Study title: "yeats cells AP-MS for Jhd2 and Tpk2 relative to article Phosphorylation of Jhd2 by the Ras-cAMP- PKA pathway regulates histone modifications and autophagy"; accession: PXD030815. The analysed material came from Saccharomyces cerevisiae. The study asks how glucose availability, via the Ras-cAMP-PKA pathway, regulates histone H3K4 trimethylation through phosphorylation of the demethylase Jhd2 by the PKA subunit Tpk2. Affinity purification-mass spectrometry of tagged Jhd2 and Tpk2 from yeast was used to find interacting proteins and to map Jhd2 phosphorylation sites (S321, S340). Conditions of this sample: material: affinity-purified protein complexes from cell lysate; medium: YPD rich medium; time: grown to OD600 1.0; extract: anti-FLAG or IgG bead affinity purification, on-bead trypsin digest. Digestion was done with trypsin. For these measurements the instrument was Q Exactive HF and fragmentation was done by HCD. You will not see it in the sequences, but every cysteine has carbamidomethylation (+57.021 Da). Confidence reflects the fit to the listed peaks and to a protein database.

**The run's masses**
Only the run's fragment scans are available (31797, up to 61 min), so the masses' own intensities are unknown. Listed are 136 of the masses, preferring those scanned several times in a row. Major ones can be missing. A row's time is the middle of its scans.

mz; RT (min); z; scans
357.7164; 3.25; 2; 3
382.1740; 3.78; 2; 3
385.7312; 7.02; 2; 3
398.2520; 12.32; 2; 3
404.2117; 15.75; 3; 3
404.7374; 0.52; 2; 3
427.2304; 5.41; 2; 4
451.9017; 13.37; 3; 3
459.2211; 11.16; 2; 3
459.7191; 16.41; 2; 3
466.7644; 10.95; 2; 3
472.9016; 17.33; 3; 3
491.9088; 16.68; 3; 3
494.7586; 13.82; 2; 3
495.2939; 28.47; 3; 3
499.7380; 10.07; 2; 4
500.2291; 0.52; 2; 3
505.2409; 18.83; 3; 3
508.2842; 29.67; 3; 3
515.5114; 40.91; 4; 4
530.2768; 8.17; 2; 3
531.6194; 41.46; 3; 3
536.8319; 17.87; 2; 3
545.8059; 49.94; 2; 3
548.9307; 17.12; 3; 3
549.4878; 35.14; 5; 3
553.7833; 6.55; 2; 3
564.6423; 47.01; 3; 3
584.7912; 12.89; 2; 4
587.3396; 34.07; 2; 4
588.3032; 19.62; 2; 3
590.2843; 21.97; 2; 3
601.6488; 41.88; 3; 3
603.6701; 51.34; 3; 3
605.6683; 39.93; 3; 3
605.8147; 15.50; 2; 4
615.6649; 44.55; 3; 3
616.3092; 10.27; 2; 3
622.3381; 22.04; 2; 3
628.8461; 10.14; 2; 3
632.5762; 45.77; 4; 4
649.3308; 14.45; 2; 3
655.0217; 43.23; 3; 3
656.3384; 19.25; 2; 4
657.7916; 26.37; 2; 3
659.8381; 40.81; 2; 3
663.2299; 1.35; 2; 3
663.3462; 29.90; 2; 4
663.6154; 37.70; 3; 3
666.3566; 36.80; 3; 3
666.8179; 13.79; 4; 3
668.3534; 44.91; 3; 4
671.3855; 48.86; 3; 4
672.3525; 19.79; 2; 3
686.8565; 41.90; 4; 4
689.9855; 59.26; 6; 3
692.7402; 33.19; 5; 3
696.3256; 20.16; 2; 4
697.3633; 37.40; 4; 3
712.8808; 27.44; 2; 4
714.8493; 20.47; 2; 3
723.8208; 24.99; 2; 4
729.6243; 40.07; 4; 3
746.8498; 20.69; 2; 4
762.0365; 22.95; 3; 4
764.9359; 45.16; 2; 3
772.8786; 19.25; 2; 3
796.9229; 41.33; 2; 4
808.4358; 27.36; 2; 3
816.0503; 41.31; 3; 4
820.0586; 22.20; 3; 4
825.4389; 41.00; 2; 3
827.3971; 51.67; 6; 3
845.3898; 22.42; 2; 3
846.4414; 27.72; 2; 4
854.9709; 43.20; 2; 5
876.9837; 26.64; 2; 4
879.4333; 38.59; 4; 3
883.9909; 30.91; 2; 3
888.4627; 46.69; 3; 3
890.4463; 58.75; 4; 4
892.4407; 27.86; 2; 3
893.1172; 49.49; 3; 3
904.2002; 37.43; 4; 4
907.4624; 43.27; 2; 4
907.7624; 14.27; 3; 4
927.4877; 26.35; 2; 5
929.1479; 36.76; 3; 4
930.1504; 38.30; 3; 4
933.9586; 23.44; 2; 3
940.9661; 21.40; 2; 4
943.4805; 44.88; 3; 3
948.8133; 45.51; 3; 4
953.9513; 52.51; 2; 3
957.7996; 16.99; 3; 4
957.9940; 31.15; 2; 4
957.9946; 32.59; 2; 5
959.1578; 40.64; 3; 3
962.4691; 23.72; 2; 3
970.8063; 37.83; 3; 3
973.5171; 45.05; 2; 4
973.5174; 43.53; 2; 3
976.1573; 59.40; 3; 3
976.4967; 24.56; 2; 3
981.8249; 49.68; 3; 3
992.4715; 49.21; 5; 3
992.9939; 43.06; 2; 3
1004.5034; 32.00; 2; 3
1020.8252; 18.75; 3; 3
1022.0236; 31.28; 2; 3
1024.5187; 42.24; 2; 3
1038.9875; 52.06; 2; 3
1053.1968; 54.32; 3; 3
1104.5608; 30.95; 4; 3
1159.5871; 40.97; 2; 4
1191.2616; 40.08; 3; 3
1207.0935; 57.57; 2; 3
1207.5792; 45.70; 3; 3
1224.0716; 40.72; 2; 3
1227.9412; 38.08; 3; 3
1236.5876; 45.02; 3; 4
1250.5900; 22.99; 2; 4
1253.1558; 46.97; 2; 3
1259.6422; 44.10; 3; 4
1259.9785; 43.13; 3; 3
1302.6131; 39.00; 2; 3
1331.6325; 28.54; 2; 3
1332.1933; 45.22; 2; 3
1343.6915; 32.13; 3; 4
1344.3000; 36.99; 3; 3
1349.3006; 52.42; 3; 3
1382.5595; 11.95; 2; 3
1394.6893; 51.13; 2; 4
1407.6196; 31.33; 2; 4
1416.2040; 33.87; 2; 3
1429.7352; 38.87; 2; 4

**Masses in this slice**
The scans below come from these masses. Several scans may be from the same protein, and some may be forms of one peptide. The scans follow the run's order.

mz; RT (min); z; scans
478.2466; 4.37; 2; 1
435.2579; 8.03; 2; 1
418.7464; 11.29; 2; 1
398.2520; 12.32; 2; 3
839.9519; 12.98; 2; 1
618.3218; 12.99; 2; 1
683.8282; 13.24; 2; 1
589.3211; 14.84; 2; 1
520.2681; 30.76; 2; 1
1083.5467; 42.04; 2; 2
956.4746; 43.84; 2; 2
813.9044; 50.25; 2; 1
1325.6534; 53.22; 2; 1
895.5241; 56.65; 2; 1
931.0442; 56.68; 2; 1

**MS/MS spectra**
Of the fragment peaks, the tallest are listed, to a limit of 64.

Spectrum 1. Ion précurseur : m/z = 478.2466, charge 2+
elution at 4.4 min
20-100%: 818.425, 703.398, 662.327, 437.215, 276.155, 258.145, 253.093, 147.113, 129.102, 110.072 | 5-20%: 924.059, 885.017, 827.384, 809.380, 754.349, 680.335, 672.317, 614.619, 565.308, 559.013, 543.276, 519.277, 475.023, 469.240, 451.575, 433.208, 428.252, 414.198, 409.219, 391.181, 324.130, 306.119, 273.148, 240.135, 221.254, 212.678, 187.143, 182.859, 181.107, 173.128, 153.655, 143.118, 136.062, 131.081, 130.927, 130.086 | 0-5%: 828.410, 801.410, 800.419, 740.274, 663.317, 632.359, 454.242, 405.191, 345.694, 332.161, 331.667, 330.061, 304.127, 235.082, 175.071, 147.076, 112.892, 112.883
What each peak is: {"110.072": "immonium H", "129.102": "y1-H2O", "130.086": "y1-NH3", "147.113": "y1", "235.082": "b2-H2O", "253.093": "b2", "258.145": "y2-H2O", "276.155": "y2", "306.119": "b3-H2O", "324.130": "b3", "331.667": "b6-H2O++", "332.161": "b6-NH3++", "391.181": "y3", "405.191": "b7++", "409.219": "a4", "428.252": "internal DALK", "437.215": "b4", "469.240": "precursor-H2O++", "519.277": "y4", "565.308": "b5", "632.359": "y5", "662.327": "b6-H2O", "680.335": "b6", "703.398": "y6", "800.419": "y7-H2O", "809.380": "b7", "818.425": "y7"}
Top candidate: HDALKDEK
Conf.: very high
Protein: H/ACA ribonucleoprotein complex subunit CBF5 (CBF5, P33322)

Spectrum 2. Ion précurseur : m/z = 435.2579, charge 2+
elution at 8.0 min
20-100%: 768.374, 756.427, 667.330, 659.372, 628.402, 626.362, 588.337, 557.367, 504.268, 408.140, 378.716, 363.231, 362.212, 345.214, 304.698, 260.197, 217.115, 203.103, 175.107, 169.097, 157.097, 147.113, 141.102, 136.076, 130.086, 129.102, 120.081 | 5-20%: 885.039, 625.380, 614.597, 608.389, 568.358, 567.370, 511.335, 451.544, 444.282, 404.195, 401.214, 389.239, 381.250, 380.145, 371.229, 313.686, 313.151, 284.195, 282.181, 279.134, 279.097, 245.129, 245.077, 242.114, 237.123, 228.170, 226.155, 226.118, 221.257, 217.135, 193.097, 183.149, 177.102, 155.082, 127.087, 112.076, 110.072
What each peak is: {"129.102": "y1-H2O", "130.086": "y1-NH3", "147.113": "y1", "183.149": "a2", "226.118": "internal PAG", "260.197": "y2", "282.181": "b3", "313.151": "internal PAGS", "378.716": "y8++", "444.282": "y4", "588.337": "y6", "659.372": "y7", "756.427": "y8"}
Top candidate: IPAGSSPLK
Conf.: very high
Protein: H/ACA ribonucleoprotein complex subunit CBF5 (CBF5, P33322)

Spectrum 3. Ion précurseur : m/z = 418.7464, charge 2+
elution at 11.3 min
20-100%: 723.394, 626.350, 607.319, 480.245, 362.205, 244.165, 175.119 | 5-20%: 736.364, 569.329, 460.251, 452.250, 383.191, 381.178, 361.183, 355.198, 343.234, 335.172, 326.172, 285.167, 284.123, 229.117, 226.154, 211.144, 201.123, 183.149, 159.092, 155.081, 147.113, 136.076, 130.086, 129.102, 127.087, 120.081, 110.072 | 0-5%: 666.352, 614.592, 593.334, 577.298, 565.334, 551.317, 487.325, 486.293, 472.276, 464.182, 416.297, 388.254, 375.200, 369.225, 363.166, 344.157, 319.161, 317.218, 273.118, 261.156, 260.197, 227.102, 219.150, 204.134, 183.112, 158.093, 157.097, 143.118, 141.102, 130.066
What each peak is: {"127.087": "internal PG-CO", "129.102": "y1-H2O", "130.086": "y1-NH3", "147.113": "y1", "155.081": "internal PG", "183.149": "a2", "201.123": "internal EV-CO", "211.144": "b2", "226.154": "y2-H2O", "227.102": "internal PE", "229.117": "internal EV", "244.165": "y2", "284.123": "internal GPE", "285.167": "y5++", "326.172": "internal PEV", "343.234": "y3", "362.205": "y7++", "381.178": "internal PGPE", "383.191": "internal GPEV", "472.276": "y4", "480.245": "internal PGPEV", "551.317": "y5-H2O", "565.334": "a6", "569.329": "y5", "577.298": "internal PGPEVP", "593.334": "b6", "626.350": "y6"}
Top candidate: LPGPEVPK
Conf.: very high
Protein: 6-phosphogluconate dehydrogenase, decarboxylating 1 (GND1, P38720)

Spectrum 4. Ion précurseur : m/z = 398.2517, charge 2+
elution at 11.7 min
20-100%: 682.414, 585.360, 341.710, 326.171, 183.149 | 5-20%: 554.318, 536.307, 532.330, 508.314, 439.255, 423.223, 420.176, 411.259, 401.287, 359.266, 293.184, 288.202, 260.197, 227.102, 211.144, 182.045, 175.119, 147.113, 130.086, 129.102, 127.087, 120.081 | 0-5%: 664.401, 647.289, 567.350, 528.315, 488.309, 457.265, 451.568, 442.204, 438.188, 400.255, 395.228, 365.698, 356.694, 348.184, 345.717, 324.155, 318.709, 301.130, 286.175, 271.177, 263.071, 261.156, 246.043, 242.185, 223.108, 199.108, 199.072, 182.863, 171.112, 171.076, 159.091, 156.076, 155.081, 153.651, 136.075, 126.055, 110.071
What each peak is: {"129.102": "y1-H2O", "130.086": "y1-NH3", "147.113": "y1", "183.149": "a2", "199.108": "internal PE-CO", "211.144": "b2", "227.102": "internal PE", "242.185": "y2-H2O", "260.197": "y2", "293.184": "y5++", "324.155": "internal PPE", "326.171": "internal PEV", "341.710": "y6++", "359.266": "y3", "423.223": "internal PPEV", "439.255": "internal PEVL", "488.309": "y4", "508.314": "a5", "536.307": "b5", "567.350": "y5-H2O", "585.360": "y5", "664.401": "y6-H2O", "682.414": "y6"}
Top candidate: LPPEVLK
Conf.: very high
Protein: Succinate dehydrogenase [ubiquinone] flavoprotein subunit, mitochondrial (SDH1, Q00711) (or a close relative)

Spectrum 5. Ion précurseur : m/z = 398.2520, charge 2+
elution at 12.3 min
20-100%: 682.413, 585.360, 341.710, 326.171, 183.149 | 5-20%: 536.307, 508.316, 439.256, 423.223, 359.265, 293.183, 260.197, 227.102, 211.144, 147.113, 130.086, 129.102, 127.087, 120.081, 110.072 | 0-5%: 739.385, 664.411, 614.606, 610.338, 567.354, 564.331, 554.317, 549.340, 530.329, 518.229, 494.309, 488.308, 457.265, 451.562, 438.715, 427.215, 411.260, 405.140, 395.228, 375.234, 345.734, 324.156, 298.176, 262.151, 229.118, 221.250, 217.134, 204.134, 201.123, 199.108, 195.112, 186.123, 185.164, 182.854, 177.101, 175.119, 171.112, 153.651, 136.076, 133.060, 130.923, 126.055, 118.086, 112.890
Same precursor as scan 4. The peaks in common include scan 4's y1, y2, y3, y4, y5, y5++, y6 and y6++.
What each peak is: {"129.102": "y1-H2O", "130.086": "y1-NH3", "147.113": "y1", "183.149": "a2", "195.112": "internal PP", "199.108": "internal PE-CO", "201.123": "internal EV-CO", "211.144": "b2", "227.102": "internal PE", "229.118": "internal EV", "260.197": "y2", "293.183": "y5++", "324.156": "internal PPE", "326.171": "internal PEV", "341.710": "y6++", "359.265": "y3", "423.223": "internal PPEV", "439.256": "internal PEVL", "488.308": "y4", "508.316": "a5", "536.307": "b5", "567.354": "y5-H2O", "585.360": "y5", "682.413": "y6"}
Top candidate: LPPEVLK
Conf.: very high
Protein: Succinate dehydrogenase [ubiquinone] flavoprotein subunit, mitochondrial (SDH1, Q00711) (or a close relative)

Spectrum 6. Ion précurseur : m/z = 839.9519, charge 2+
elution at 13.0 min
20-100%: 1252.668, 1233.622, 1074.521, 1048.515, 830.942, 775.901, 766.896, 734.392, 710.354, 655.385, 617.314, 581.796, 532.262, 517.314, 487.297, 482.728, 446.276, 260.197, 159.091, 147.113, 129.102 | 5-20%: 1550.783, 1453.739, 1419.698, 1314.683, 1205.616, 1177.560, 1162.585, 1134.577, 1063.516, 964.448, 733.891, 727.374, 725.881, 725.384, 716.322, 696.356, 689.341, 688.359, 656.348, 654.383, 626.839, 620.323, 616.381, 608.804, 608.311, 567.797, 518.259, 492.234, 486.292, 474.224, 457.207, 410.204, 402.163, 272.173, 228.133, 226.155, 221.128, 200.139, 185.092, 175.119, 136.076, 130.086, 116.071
What each peak is: {"129.102": "y1-H2O", "130.086": "y1-NH3", "147.113": "y1", "159.091": "immonium W", "185.092": "internal PS", "226.155": "b2", "260.197": "y2", "410.204": "b4-NH3", "446.276": "y3", "482.728": "b9++", "517.314": "y4", "532.262": "b10++", "581.796": "b11++", "608.311": "b12-H2O++", "608.804": "b12-NH3++", "616.381": "y5", "617.314": "b12++", "626.839": "y11++", "710.354": "b13++", "727.374": "y13++", "766.896": "b14++", "775.901": "y14++", "830.942": "precursor-H2O++", "964.448": "b9", "1063.516": "b10", "1162.585": "b11", "1233.622": "b12", "1252.668": "y11", "1419.698": "b13", "1453.739": "y13", "1550.783": "y14"}
Top candidate: KPSNPSSHEVVAWIK
Conf.: very high
Protein: H/ACA ribonucleoprotein complex subunit CBF5 (CBF5, P33322)

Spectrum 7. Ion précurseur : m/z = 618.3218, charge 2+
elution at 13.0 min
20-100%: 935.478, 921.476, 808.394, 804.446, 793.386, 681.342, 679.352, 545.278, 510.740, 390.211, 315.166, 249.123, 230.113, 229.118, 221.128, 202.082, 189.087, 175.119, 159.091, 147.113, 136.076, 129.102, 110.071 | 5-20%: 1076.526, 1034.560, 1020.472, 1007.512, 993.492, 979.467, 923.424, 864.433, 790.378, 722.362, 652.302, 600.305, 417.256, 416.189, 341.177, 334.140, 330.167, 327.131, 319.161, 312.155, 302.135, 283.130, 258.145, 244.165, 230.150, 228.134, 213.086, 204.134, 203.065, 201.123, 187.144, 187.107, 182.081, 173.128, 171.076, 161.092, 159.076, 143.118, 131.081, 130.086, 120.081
What each peak is: {"120.081": "immonium F", "175.119": "y1", "202.082": "b2", "315.166": "b3", "417.256": "y3", "679.352": "y5", "790.378": "y6-H2O", "808.394": "y6", "921.476": "y7", "1034.560": "y8"}
Top candidate: SNLIEFDNKR
Conf.: very high
Protein: H/ACA ribonucleoprotein complex subunit CBF5 (CBF5, P33322)

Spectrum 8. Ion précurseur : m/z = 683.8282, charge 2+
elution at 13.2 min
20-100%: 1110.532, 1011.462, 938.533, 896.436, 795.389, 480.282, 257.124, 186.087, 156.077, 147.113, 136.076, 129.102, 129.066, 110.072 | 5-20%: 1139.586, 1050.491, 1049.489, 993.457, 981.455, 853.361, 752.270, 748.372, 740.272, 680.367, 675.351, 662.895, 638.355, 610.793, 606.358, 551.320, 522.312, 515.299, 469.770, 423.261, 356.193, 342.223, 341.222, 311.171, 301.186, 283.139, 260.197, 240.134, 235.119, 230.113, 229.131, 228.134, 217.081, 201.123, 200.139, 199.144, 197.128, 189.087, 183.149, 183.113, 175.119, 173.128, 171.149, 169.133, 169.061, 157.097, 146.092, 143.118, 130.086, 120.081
What each peak is: {"129.066": "b2", "129.102": "y1-H2O", "130.086": "y1-NH3", "136.076": "immonium Y", "147.113": "y1", "186.087": "internal GQ", "189.087": "internal DT-CO", "200.139": "internal QV-CO", "217.081": "internal DT", "228.134": "internal QV", "229.131": "a3", "257.124": "b3", "260.197": "y2", "356.193": "b4", "423.261": "y3", "480.282": "y4", "551.320": "y5", "610.793": "y11-H2O++", "680.367": "y6", "795.389": "y7", "896.436": "y8", "993.457": "y9-H2O", "1011.462": "y9", "1110.532": "y10"}
Top candidate: AGQVDTDEAGYIK
Conf.: very high
Protein: Thioredoxin reductase 1 (TRR1, P29509)

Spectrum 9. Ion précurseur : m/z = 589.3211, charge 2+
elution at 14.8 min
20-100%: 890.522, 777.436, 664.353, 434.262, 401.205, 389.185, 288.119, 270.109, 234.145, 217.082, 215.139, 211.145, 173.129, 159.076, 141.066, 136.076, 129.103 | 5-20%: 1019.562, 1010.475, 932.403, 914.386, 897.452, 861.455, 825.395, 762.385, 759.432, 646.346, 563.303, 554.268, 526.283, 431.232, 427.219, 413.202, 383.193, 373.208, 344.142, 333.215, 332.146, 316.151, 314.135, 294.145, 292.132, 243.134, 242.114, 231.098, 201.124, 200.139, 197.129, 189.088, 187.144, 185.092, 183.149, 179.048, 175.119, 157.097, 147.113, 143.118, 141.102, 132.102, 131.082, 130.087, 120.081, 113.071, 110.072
What each peak is: {"129.103": "y1-H2O", "130.087": "y1-NH3", "131.082": "a2", "141.066": "b2-H2O", "147.113": "y1", "159.076": "b2", "173.129": "internal TV-CO", "187.144": "internal IT-CO", "197.129": "internal IT-H2O", "201.124": "internal TV", "215.139": "internal IT", "231.098": "internal TE", "234.145": "y2", "243.134": "internal EI", "270.109": "b3-H2O", "288.119": "b3", "314.135": "internal TET-H2O", "332.146": "internal TET", "333.215": "y3", "373.208": "a4", "383.193": "b4-H2O", "401.205": "b4", "434.262": "y4", "563.303": "y5", "646.346": "y6-H2O", "664.353": "y6", "759.432": "y7-H2O", "777.436": "y7", "890.522": "y8", "1019.562": "y9"}
Top candidate: GTEIITETVSK
Conf.: very high
Protein: Thioredoxin reductase 1 (TRR1, P29509)

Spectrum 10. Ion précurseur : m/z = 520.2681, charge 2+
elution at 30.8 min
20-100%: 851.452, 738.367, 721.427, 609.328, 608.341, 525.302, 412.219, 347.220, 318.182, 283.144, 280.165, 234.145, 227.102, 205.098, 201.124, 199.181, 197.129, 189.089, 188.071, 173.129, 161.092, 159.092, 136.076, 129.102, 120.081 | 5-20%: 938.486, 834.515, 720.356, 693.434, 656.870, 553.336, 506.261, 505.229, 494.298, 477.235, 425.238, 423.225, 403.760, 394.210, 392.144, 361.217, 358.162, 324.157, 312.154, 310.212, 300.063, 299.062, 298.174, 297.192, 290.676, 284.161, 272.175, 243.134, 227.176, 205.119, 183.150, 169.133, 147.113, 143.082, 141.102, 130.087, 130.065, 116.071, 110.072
What each peak is: {"120.081": "immonium F", "129.102": "y1-H2O", "130.087": "y1-NH3", "147.113": "y1", "161.092": "a2", "189.089": "b2", "234.145": "y2", "284.161": "b3-H2O", "358.162": "internal IED", "392.144": "internal EDF", "494.298": "y4", "505.229": "internal IEDF", "609.328": "y5", "720.356": "y6-H2O", "738.367": "y6", "851.452": "y7", "938.486": "y8"}
Top candidate: TSIEDFISK
Conf.: very high
Protein: 6-phosphogluconate dehydrogenase, decarboxylating 1 (GND1, P38720)

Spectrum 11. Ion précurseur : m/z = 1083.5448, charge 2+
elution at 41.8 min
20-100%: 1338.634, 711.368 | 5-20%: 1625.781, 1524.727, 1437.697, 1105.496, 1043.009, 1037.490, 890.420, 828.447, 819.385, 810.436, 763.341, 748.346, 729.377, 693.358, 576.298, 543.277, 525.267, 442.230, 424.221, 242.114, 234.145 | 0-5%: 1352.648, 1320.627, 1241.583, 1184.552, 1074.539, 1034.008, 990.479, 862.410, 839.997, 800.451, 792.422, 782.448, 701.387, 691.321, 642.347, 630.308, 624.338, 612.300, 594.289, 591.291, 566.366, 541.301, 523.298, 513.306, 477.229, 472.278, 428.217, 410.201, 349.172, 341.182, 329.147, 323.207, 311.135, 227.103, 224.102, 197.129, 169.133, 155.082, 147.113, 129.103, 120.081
What each peak is: {"120.081": "immonium F", "129.103": "y1-H2O", "147.113": "y1", "155.082": "internal PG", "169.133": "a2", "197.129": "b2", "224.102": "internal PGS-H2O", "234.145": "y2", "242.114": "internal PGS", "329.147": "internal PGSS", "341.182": "b4", "349.172": "y3", "410.201": "b5-H2O", "428.217": "b5", "442.230": "internal PGSSL", "477.229": "y4", "513.306": "a6", "541.301": "b6", "543.277": "internal PGSSLT", "576.298": "y5", "591.291": "internal PGFFAA", "624.338": "b7-H2O", "642.347": "b7", "691.321": "y6", "701.387": "a8", "711.368": "b8-H2O", "729.377": "b8", "748.346": "y7", "800.451": "a9", "810.436": "b9-H2O", "819.385": "y8", "828.447": "b9", "890.420": "y9", "1034.008": "y21++", "1037.490": "y10", "1074.539": "precursor-H2O++", "1184.552": "y11", "1241.583": "y12", "1320.627": "y13-H2O", "1338.634": "y13", "1437.697": "y14", "1524.727": "y15", "1625.781": "y16"}
Top candidate: VPGSSLTSVPGFFAAGDVQDSK
Conf.: very high
Protein: Thioredoxin reductase 1 (TRR1, P29509)

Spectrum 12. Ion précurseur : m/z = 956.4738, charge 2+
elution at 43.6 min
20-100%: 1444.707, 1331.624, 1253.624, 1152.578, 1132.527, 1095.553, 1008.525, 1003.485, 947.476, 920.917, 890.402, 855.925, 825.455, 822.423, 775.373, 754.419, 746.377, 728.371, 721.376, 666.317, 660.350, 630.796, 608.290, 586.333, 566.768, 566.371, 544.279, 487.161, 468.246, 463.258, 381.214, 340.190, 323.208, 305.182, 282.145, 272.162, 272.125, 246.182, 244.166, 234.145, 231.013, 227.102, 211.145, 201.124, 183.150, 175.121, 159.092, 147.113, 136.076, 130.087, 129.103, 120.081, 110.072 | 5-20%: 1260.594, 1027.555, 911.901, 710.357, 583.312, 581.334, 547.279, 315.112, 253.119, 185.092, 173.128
What each peak is: {"120.081": "immonium F", "129.103": "y1-H2O", "130.087": "y1-NH3", "136.076": "immonium Y", "147.113": "y1", "234.145": "y2", "305.182": "y3", "468.246": "y4", "566.768": "b9++", "581.334": "y5", "630.796": "b10++", "660.350": "b5", "666.317": "b11++", "775.373": "b6", "890.402": "b7", "947.476": "precursor-H2O++", "1003.485": "b8", "1132.527": "b9", "1260.594": "b10", "1331.624": "b11", "1444.707": "b12"}
Top candidate: REQFVDDLEQALYASK
Conf.: very high
Protein: 6-phosphogluconate dehydrogenase, decarboxylating 1 (GND1, P38720)

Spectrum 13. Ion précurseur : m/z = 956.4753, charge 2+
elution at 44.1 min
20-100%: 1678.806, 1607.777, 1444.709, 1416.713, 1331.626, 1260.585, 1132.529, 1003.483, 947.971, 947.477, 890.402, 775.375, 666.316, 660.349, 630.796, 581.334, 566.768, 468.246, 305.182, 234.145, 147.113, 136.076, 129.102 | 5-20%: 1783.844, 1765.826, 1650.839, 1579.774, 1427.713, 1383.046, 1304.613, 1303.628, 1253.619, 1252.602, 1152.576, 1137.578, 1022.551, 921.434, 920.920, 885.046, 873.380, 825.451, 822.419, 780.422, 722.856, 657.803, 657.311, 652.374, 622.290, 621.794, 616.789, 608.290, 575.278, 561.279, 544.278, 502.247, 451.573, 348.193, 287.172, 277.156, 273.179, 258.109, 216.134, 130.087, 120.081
Same precursor as scan 12. Recurring here: scan 12's b11, b11++, b12, y1, y2, y3, y4 and y5.
What each peak is: {"120.081": "immonium F", "129.102": "y1-H2O", "130.087": "y1-NH3", "136.076": "immonium Y", "147.113": "y1", "216.134": "y2-H2O", "234.145": "y2", "258.109": "internal EQ", "277.156": "internal LY", "287.172": "y3-H2O", "305.182": "y3", "348.193": "internal ALY", "468.246": "y4", "502.247": "b8++", "561.279": "b4", "566.768": "b9++", "581.334": "y5", "621.794": "b10-H2O++", "622.290": "b10-NH3++", "630.796": "b10++", "652.374": "y6", "657.311": "b11-H2O++", "657.803": "b11-NH3++", "660.349": "b5", "666.316": "b11++", "722.856": "b12++", "775.375": "b6", "780.422": "y7", "873.380": "b7-NH3", "890.402": "b7", "947.477": "precursor-H2O++", "947.971": "precursor-NH3++", "1003.483": "b8", "1022.551": "y9", "1132.529": "b9", "1137.578": "y10", "1252.602": "y11", "1260.585": "b10", "1303.628": "a11", "1331.626": "b11", "1416.713": "a12", "1444.709": "b12", "1579.774": "a13", "1607.777": "b13", "1678.806": "b14", "1765.826": "b15"}
Top candidate: REQFVDDLEQALYASK
Conf.: very high
Protein: 6-phosphogluconate dehydrogenase, decarboxylating 1 (GND1, P38720)

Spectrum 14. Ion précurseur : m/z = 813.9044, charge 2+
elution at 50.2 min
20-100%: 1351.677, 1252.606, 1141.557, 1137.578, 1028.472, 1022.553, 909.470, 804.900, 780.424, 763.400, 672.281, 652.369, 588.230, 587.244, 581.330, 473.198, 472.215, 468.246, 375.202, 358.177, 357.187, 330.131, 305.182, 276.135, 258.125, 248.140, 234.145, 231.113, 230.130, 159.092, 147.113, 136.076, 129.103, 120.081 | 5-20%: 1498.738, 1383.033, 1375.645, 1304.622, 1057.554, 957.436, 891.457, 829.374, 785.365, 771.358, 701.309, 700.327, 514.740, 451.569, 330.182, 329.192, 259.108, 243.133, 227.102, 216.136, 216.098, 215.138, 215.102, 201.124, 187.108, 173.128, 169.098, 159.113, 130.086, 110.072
Compared with scan 12, the neutral mass is about 285.14 Da lighter. The peaks in common include that scan's y1, y2, y3, y4 and y5. Shifted by that mass: that scan's b5 to 375.202 (b3 here).
What each peak is: {"120.081": "immonium F", "129.103": "y1-H2O", "130.086": "y1-NH3", "136.076": "immonium Y", "147.113": "y1", "187.108": "internal VD-CO", "215.102": "internal VD", "215.138": "internal LE-CO", "216.136": "y2-H2O", "234.145": "y2", "243.133": "internal LE", "248.140": "a2", "258.125": "b2-H2O", "259.108": "b2-NH3", "276.135": "b2", "305.182": "y3", "330.131": "internal VDD", "358.177": "b3-NH3", "375.202": "b3", "468.246": "y4", "472.215": "b4-H2O", "581.330": "y5", "587.244": "b5-H2O", "588.230": "b5-NH3", "652.369": "y6", "700.327": "b6-H2O", "701.309": "b6-NH3", "763.400": "y7-NH3", "780.424": "y7", "804.900": "precursor-H2O++", "829.374": "b7-H2O", "891.457": "y8-H2O", "909.470": "y8", "957.436": "b8-H2O", "1022.553": "y9", "1028.472": "b9-H2O", "1137.578": "y10", "1141.557": "b10-H2O", "1252.606": "y11", "1304.622": "b11-H2O", "1351.677": "y12", "1375.645": "b12-H2O", "1498.738": "y13"}
Top candidate: QFVDDLEQALYASK
Conf.: very high
Protein: 6-phosphogluconate dehydrogenase, decarboxylating 1 (GND1, P38720)

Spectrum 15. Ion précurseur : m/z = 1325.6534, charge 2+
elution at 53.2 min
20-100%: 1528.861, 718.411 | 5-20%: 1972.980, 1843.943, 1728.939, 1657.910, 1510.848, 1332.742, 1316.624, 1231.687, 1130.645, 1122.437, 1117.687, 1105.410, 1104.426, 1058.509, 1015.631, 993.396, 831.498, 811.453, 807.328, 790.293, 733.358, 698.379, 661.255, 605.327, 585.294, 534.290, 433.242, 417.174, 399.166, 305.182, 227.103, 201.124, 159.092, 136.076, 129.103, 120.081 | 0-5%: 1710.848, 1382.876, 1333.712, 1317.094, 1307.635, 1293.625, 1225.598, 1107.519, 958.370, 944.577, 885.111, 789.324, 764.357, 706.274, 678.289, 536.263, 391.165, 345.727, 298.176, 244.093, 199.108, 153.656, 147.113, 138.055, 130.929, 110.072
What each peak is: {"120.081": "immonium F", "129.103": "y1-H2O", "147.113": "y1", "159.092": "immonium W", "199.108": "internal EP-CO", "201.124": "y2-NH3", "227.103": "internal EP", "244.093": "internal NE", "298.176": "internal PVT", "305.182": "y3", "391.165": "internal EFN", "399.166": "b3-H2O", "417.174": "b3", "433.242": "y5", "534.290": "y6", "605.327": "y7", "661.255": "b5-NH3", "678.289": "b5", "718.411": "y8", "789.324": "b6-H2O", "807.328": "b6", "831.498": "y9", "944.577": "y10", "993.396": "b8", "1104.426": "b9-H2O", "1105.410": "b9-NH3", "1122.437": "b9", "1130.645": "y12", "1231.687": "y13", "1332.742": "y14", "1510.848": "y16-H2O", "1528.861": "y16", "1657.910": "y17", "1728.939": "y18"}
Top candidate: WTEFNEDAEPVTTDAIILATGASAK
Conf.: very high
Protein: Thioredoxin reductase 1 (TRR1, P29509) (or a close relative)

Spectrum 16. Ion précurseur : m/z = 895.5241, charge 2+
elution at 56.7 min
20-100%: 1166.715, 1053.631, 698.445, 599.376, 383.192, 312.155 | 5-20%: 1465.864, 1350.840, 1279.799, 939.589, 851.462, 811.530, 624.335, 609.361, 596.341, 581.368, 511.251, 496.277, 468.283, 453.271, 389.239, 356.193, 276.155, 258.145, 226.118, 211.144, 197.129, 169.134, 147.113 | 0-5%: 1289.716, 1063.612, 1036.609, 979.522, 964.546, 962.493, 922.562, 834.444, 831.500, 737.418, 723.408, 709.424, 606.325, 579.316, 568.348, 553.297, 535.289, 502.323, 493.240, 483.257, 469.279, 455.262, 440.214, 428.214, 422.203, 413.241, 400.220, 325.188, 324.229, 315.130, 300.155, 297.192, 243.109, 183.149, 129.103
What each peak is: {"129.103": "y1-H2O", "147.113": "y1", "169.134": "internal PV-CO", "183.149": "internal PL-CO", "197.129": "internal PV", "211.144": "internal PL", "226.118": "b3", "243.109": "internal NQ", "258.145": "y2-H2O", "276.155": "y2", "297.192": "a4", "300.155": "internal DAL", "312.155": "internal PVD", "324.229": "internal PLL", "325.188": "b4", "356.193": "internal INQ", "383.192": "internal APVD", "389.239": "y3", "413.241": "internal DALI", "422.203": "b5-H2O", "440.214": "b5", "453.271": "internal PLLE", "455.262": "internal NQIV", "469.279": "internal LINQ", "483.257": "a6", "493.240": "b6-H2O", "496.277": "internal PVDAL", "502.323": "y4", "511.251": "b6", "581.368": "y5-H2O", "596.341": "a7", "599.376": "y5", "606.325": "b7-H2O", "609.361": "internal PVDALI", "624.335": "b7", "698.445": "y6", "709.424": "a8", "737.418": "b8", "811.530": "y7", "831.500": "y15++", "851.462": "b9", "922.562": "y8-NH3", "939.589": "y8", "962.493": "b10-NH3", "979.522": "b10", "1036.609": "y9-NH3", "1053.631": "y9", "1166.715": "y10", "1279.799": "y11", "1350.840": "y12", "1465.864": "y13"}
Top candidate: GAPVDALINQIVPLLEK
Conf.: very high
Protein: 6-phosphogluconate dehydrogenase, decarboxylating 1 (GND1, P38720)

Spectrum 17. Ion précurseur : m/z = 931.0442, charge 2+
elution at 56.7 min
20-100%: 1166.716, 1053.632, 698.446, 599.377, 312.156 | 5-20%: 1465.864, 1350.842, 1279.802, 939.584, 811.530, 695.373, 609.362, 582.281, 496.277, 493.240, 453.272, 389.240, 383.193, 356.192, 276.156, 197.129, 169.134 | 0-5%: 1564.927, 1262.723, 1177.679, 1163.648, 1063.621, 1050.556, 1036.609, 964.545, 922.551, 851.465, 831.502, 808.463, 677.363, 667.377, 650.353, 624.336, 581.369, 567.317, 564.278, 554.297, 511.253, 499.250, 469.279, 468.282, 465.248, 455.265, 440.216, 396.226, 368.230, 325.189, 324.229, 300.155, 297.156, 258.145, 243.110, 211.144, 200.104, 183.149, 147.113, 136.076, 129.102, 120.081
Compared with scan 16, the neutral mass is about 71.04 Da heavier. The peaks in common include that scan's y7, y8, y9, y10, y11, y12, y13 and y15++. Moved by the same mass: scan 16's b3 to 297.156 (b4 here), b4 to 396.226 (b5 here), b5 to 511.253 (b6 here), b7 to 695.373 (b8 here), b8 to 808.463 (b9 here).
What each peak is: {"129.102": "y1-H2O", "147.113": "y1", "169.134": "internal PV-CO", "183.149": "internal PL-CO", "197.129": "internal PV", "200.104": "b3", "211.144": "internal PL", "243.110": "internal NQ", "258.145": "y2-H2O", "276.156": "y2", "297.156": "b4", "300.155": "internal DAL", "312.156": "internal PVD", "324.229": "internal PLL", "325.189": "internal GAPV", "356.192": "internal INQ", "368.230": "a5", "383.193": "internal APVD", "389.240": "y3", "396.226": "b5", "453.272": "internal PLLE", "455.265": "internal NQIV", "469.279": "internal LINQ", "493.240": "b6-H2O", "496.277": "internal PVDAL", "511.253": "b6", "564.278": "b7-H2O", "581.369": "y5-H2O", "599.377": "y5", "609.362": "internal PVDALI", "667.377": "a8", "677.363": "b8-H2O", "695.373": "b8", "698.446": "y6", "808.463": "b9", "811.530": "y7", "831.502": "y15++", "939.584": "y8", "1036.609": "y9-NH3", "1050.556": "b11", "1053.632": "y9", "1163.648": "b12", "1166.716": "y10", "1262.723": "b13", "1279.802": "y11", "1350.842": "y12", "1465.864": "y13", "1564.927": "y14"}
Top candidate: AGAPVDALINQIVPLLEK
Conf.: very high
Protein: 6-phosphogluconate dehydrogenase, decarboxylating 1 (GND1, P38720)

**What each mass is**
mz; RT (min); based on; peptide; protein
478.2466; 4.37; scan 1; HDALKDEK; CBF5
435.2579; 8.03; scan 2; IPAGSSPLK; CBF5
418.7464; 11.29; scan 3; LPGPEVPK; GND1
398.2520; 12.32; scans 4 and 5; LPPEVLK; SDH1 (or a close relative)
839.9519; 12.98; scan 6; KPSNPSSHEVVAWIK; CBF5
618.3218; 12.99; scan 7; SNLIEFDNKR; CBF5
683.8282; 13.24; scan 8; AGQVDTDEAGYIK; TRR1
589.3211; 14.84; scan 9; GTEIITETVSK; TRR1
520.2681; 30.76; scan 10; TSIEDFISK; GND1
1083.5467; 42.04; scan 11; VPGSSLTSVPGFFAAGDVQDSK; TRR1
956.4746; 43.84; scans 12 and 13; REQFVDDLEQALYASK; GND1
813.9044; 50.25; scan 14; QFVDDLEQALYASK; GND1
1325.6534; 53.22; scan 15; WTEFNEDAEPVTTDAIILATGASAK; TRR1 (or a close relative)
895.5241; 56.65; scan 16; GAPVDALINQIVPLLEK; GND1
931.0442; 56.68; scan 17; AGAPVDALINQIVPLLEK; GND1

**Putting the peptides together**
- Scans 1, 2, 6 and 7: 4 peptides of H/ACA ribonucleoprotein complex subunit CBF5 (CBF5, P33322). These scans cover residues 42-50, 66-80, 130-137 and 172-181 of its 483 residues.
- Scans 3, 10, 12, 13, 14, 16 and 17: 6 peptides of 6-phosphogluconate dehydrogenase, decarboxylating 1 (GND1, P38720). These scans cover residues 55-63, 76-93, 302-309 and 315-330 of its 489 residues.
- Scans 8, 9, 11 and 15: 4 peptides of Thioredoxin reductase 1 (TRR1, P29509). These scans cover residues 79-89, 100-124, 258-270 and 272-293 of its 319 residues. 1 of the peptides could also come from a close relative.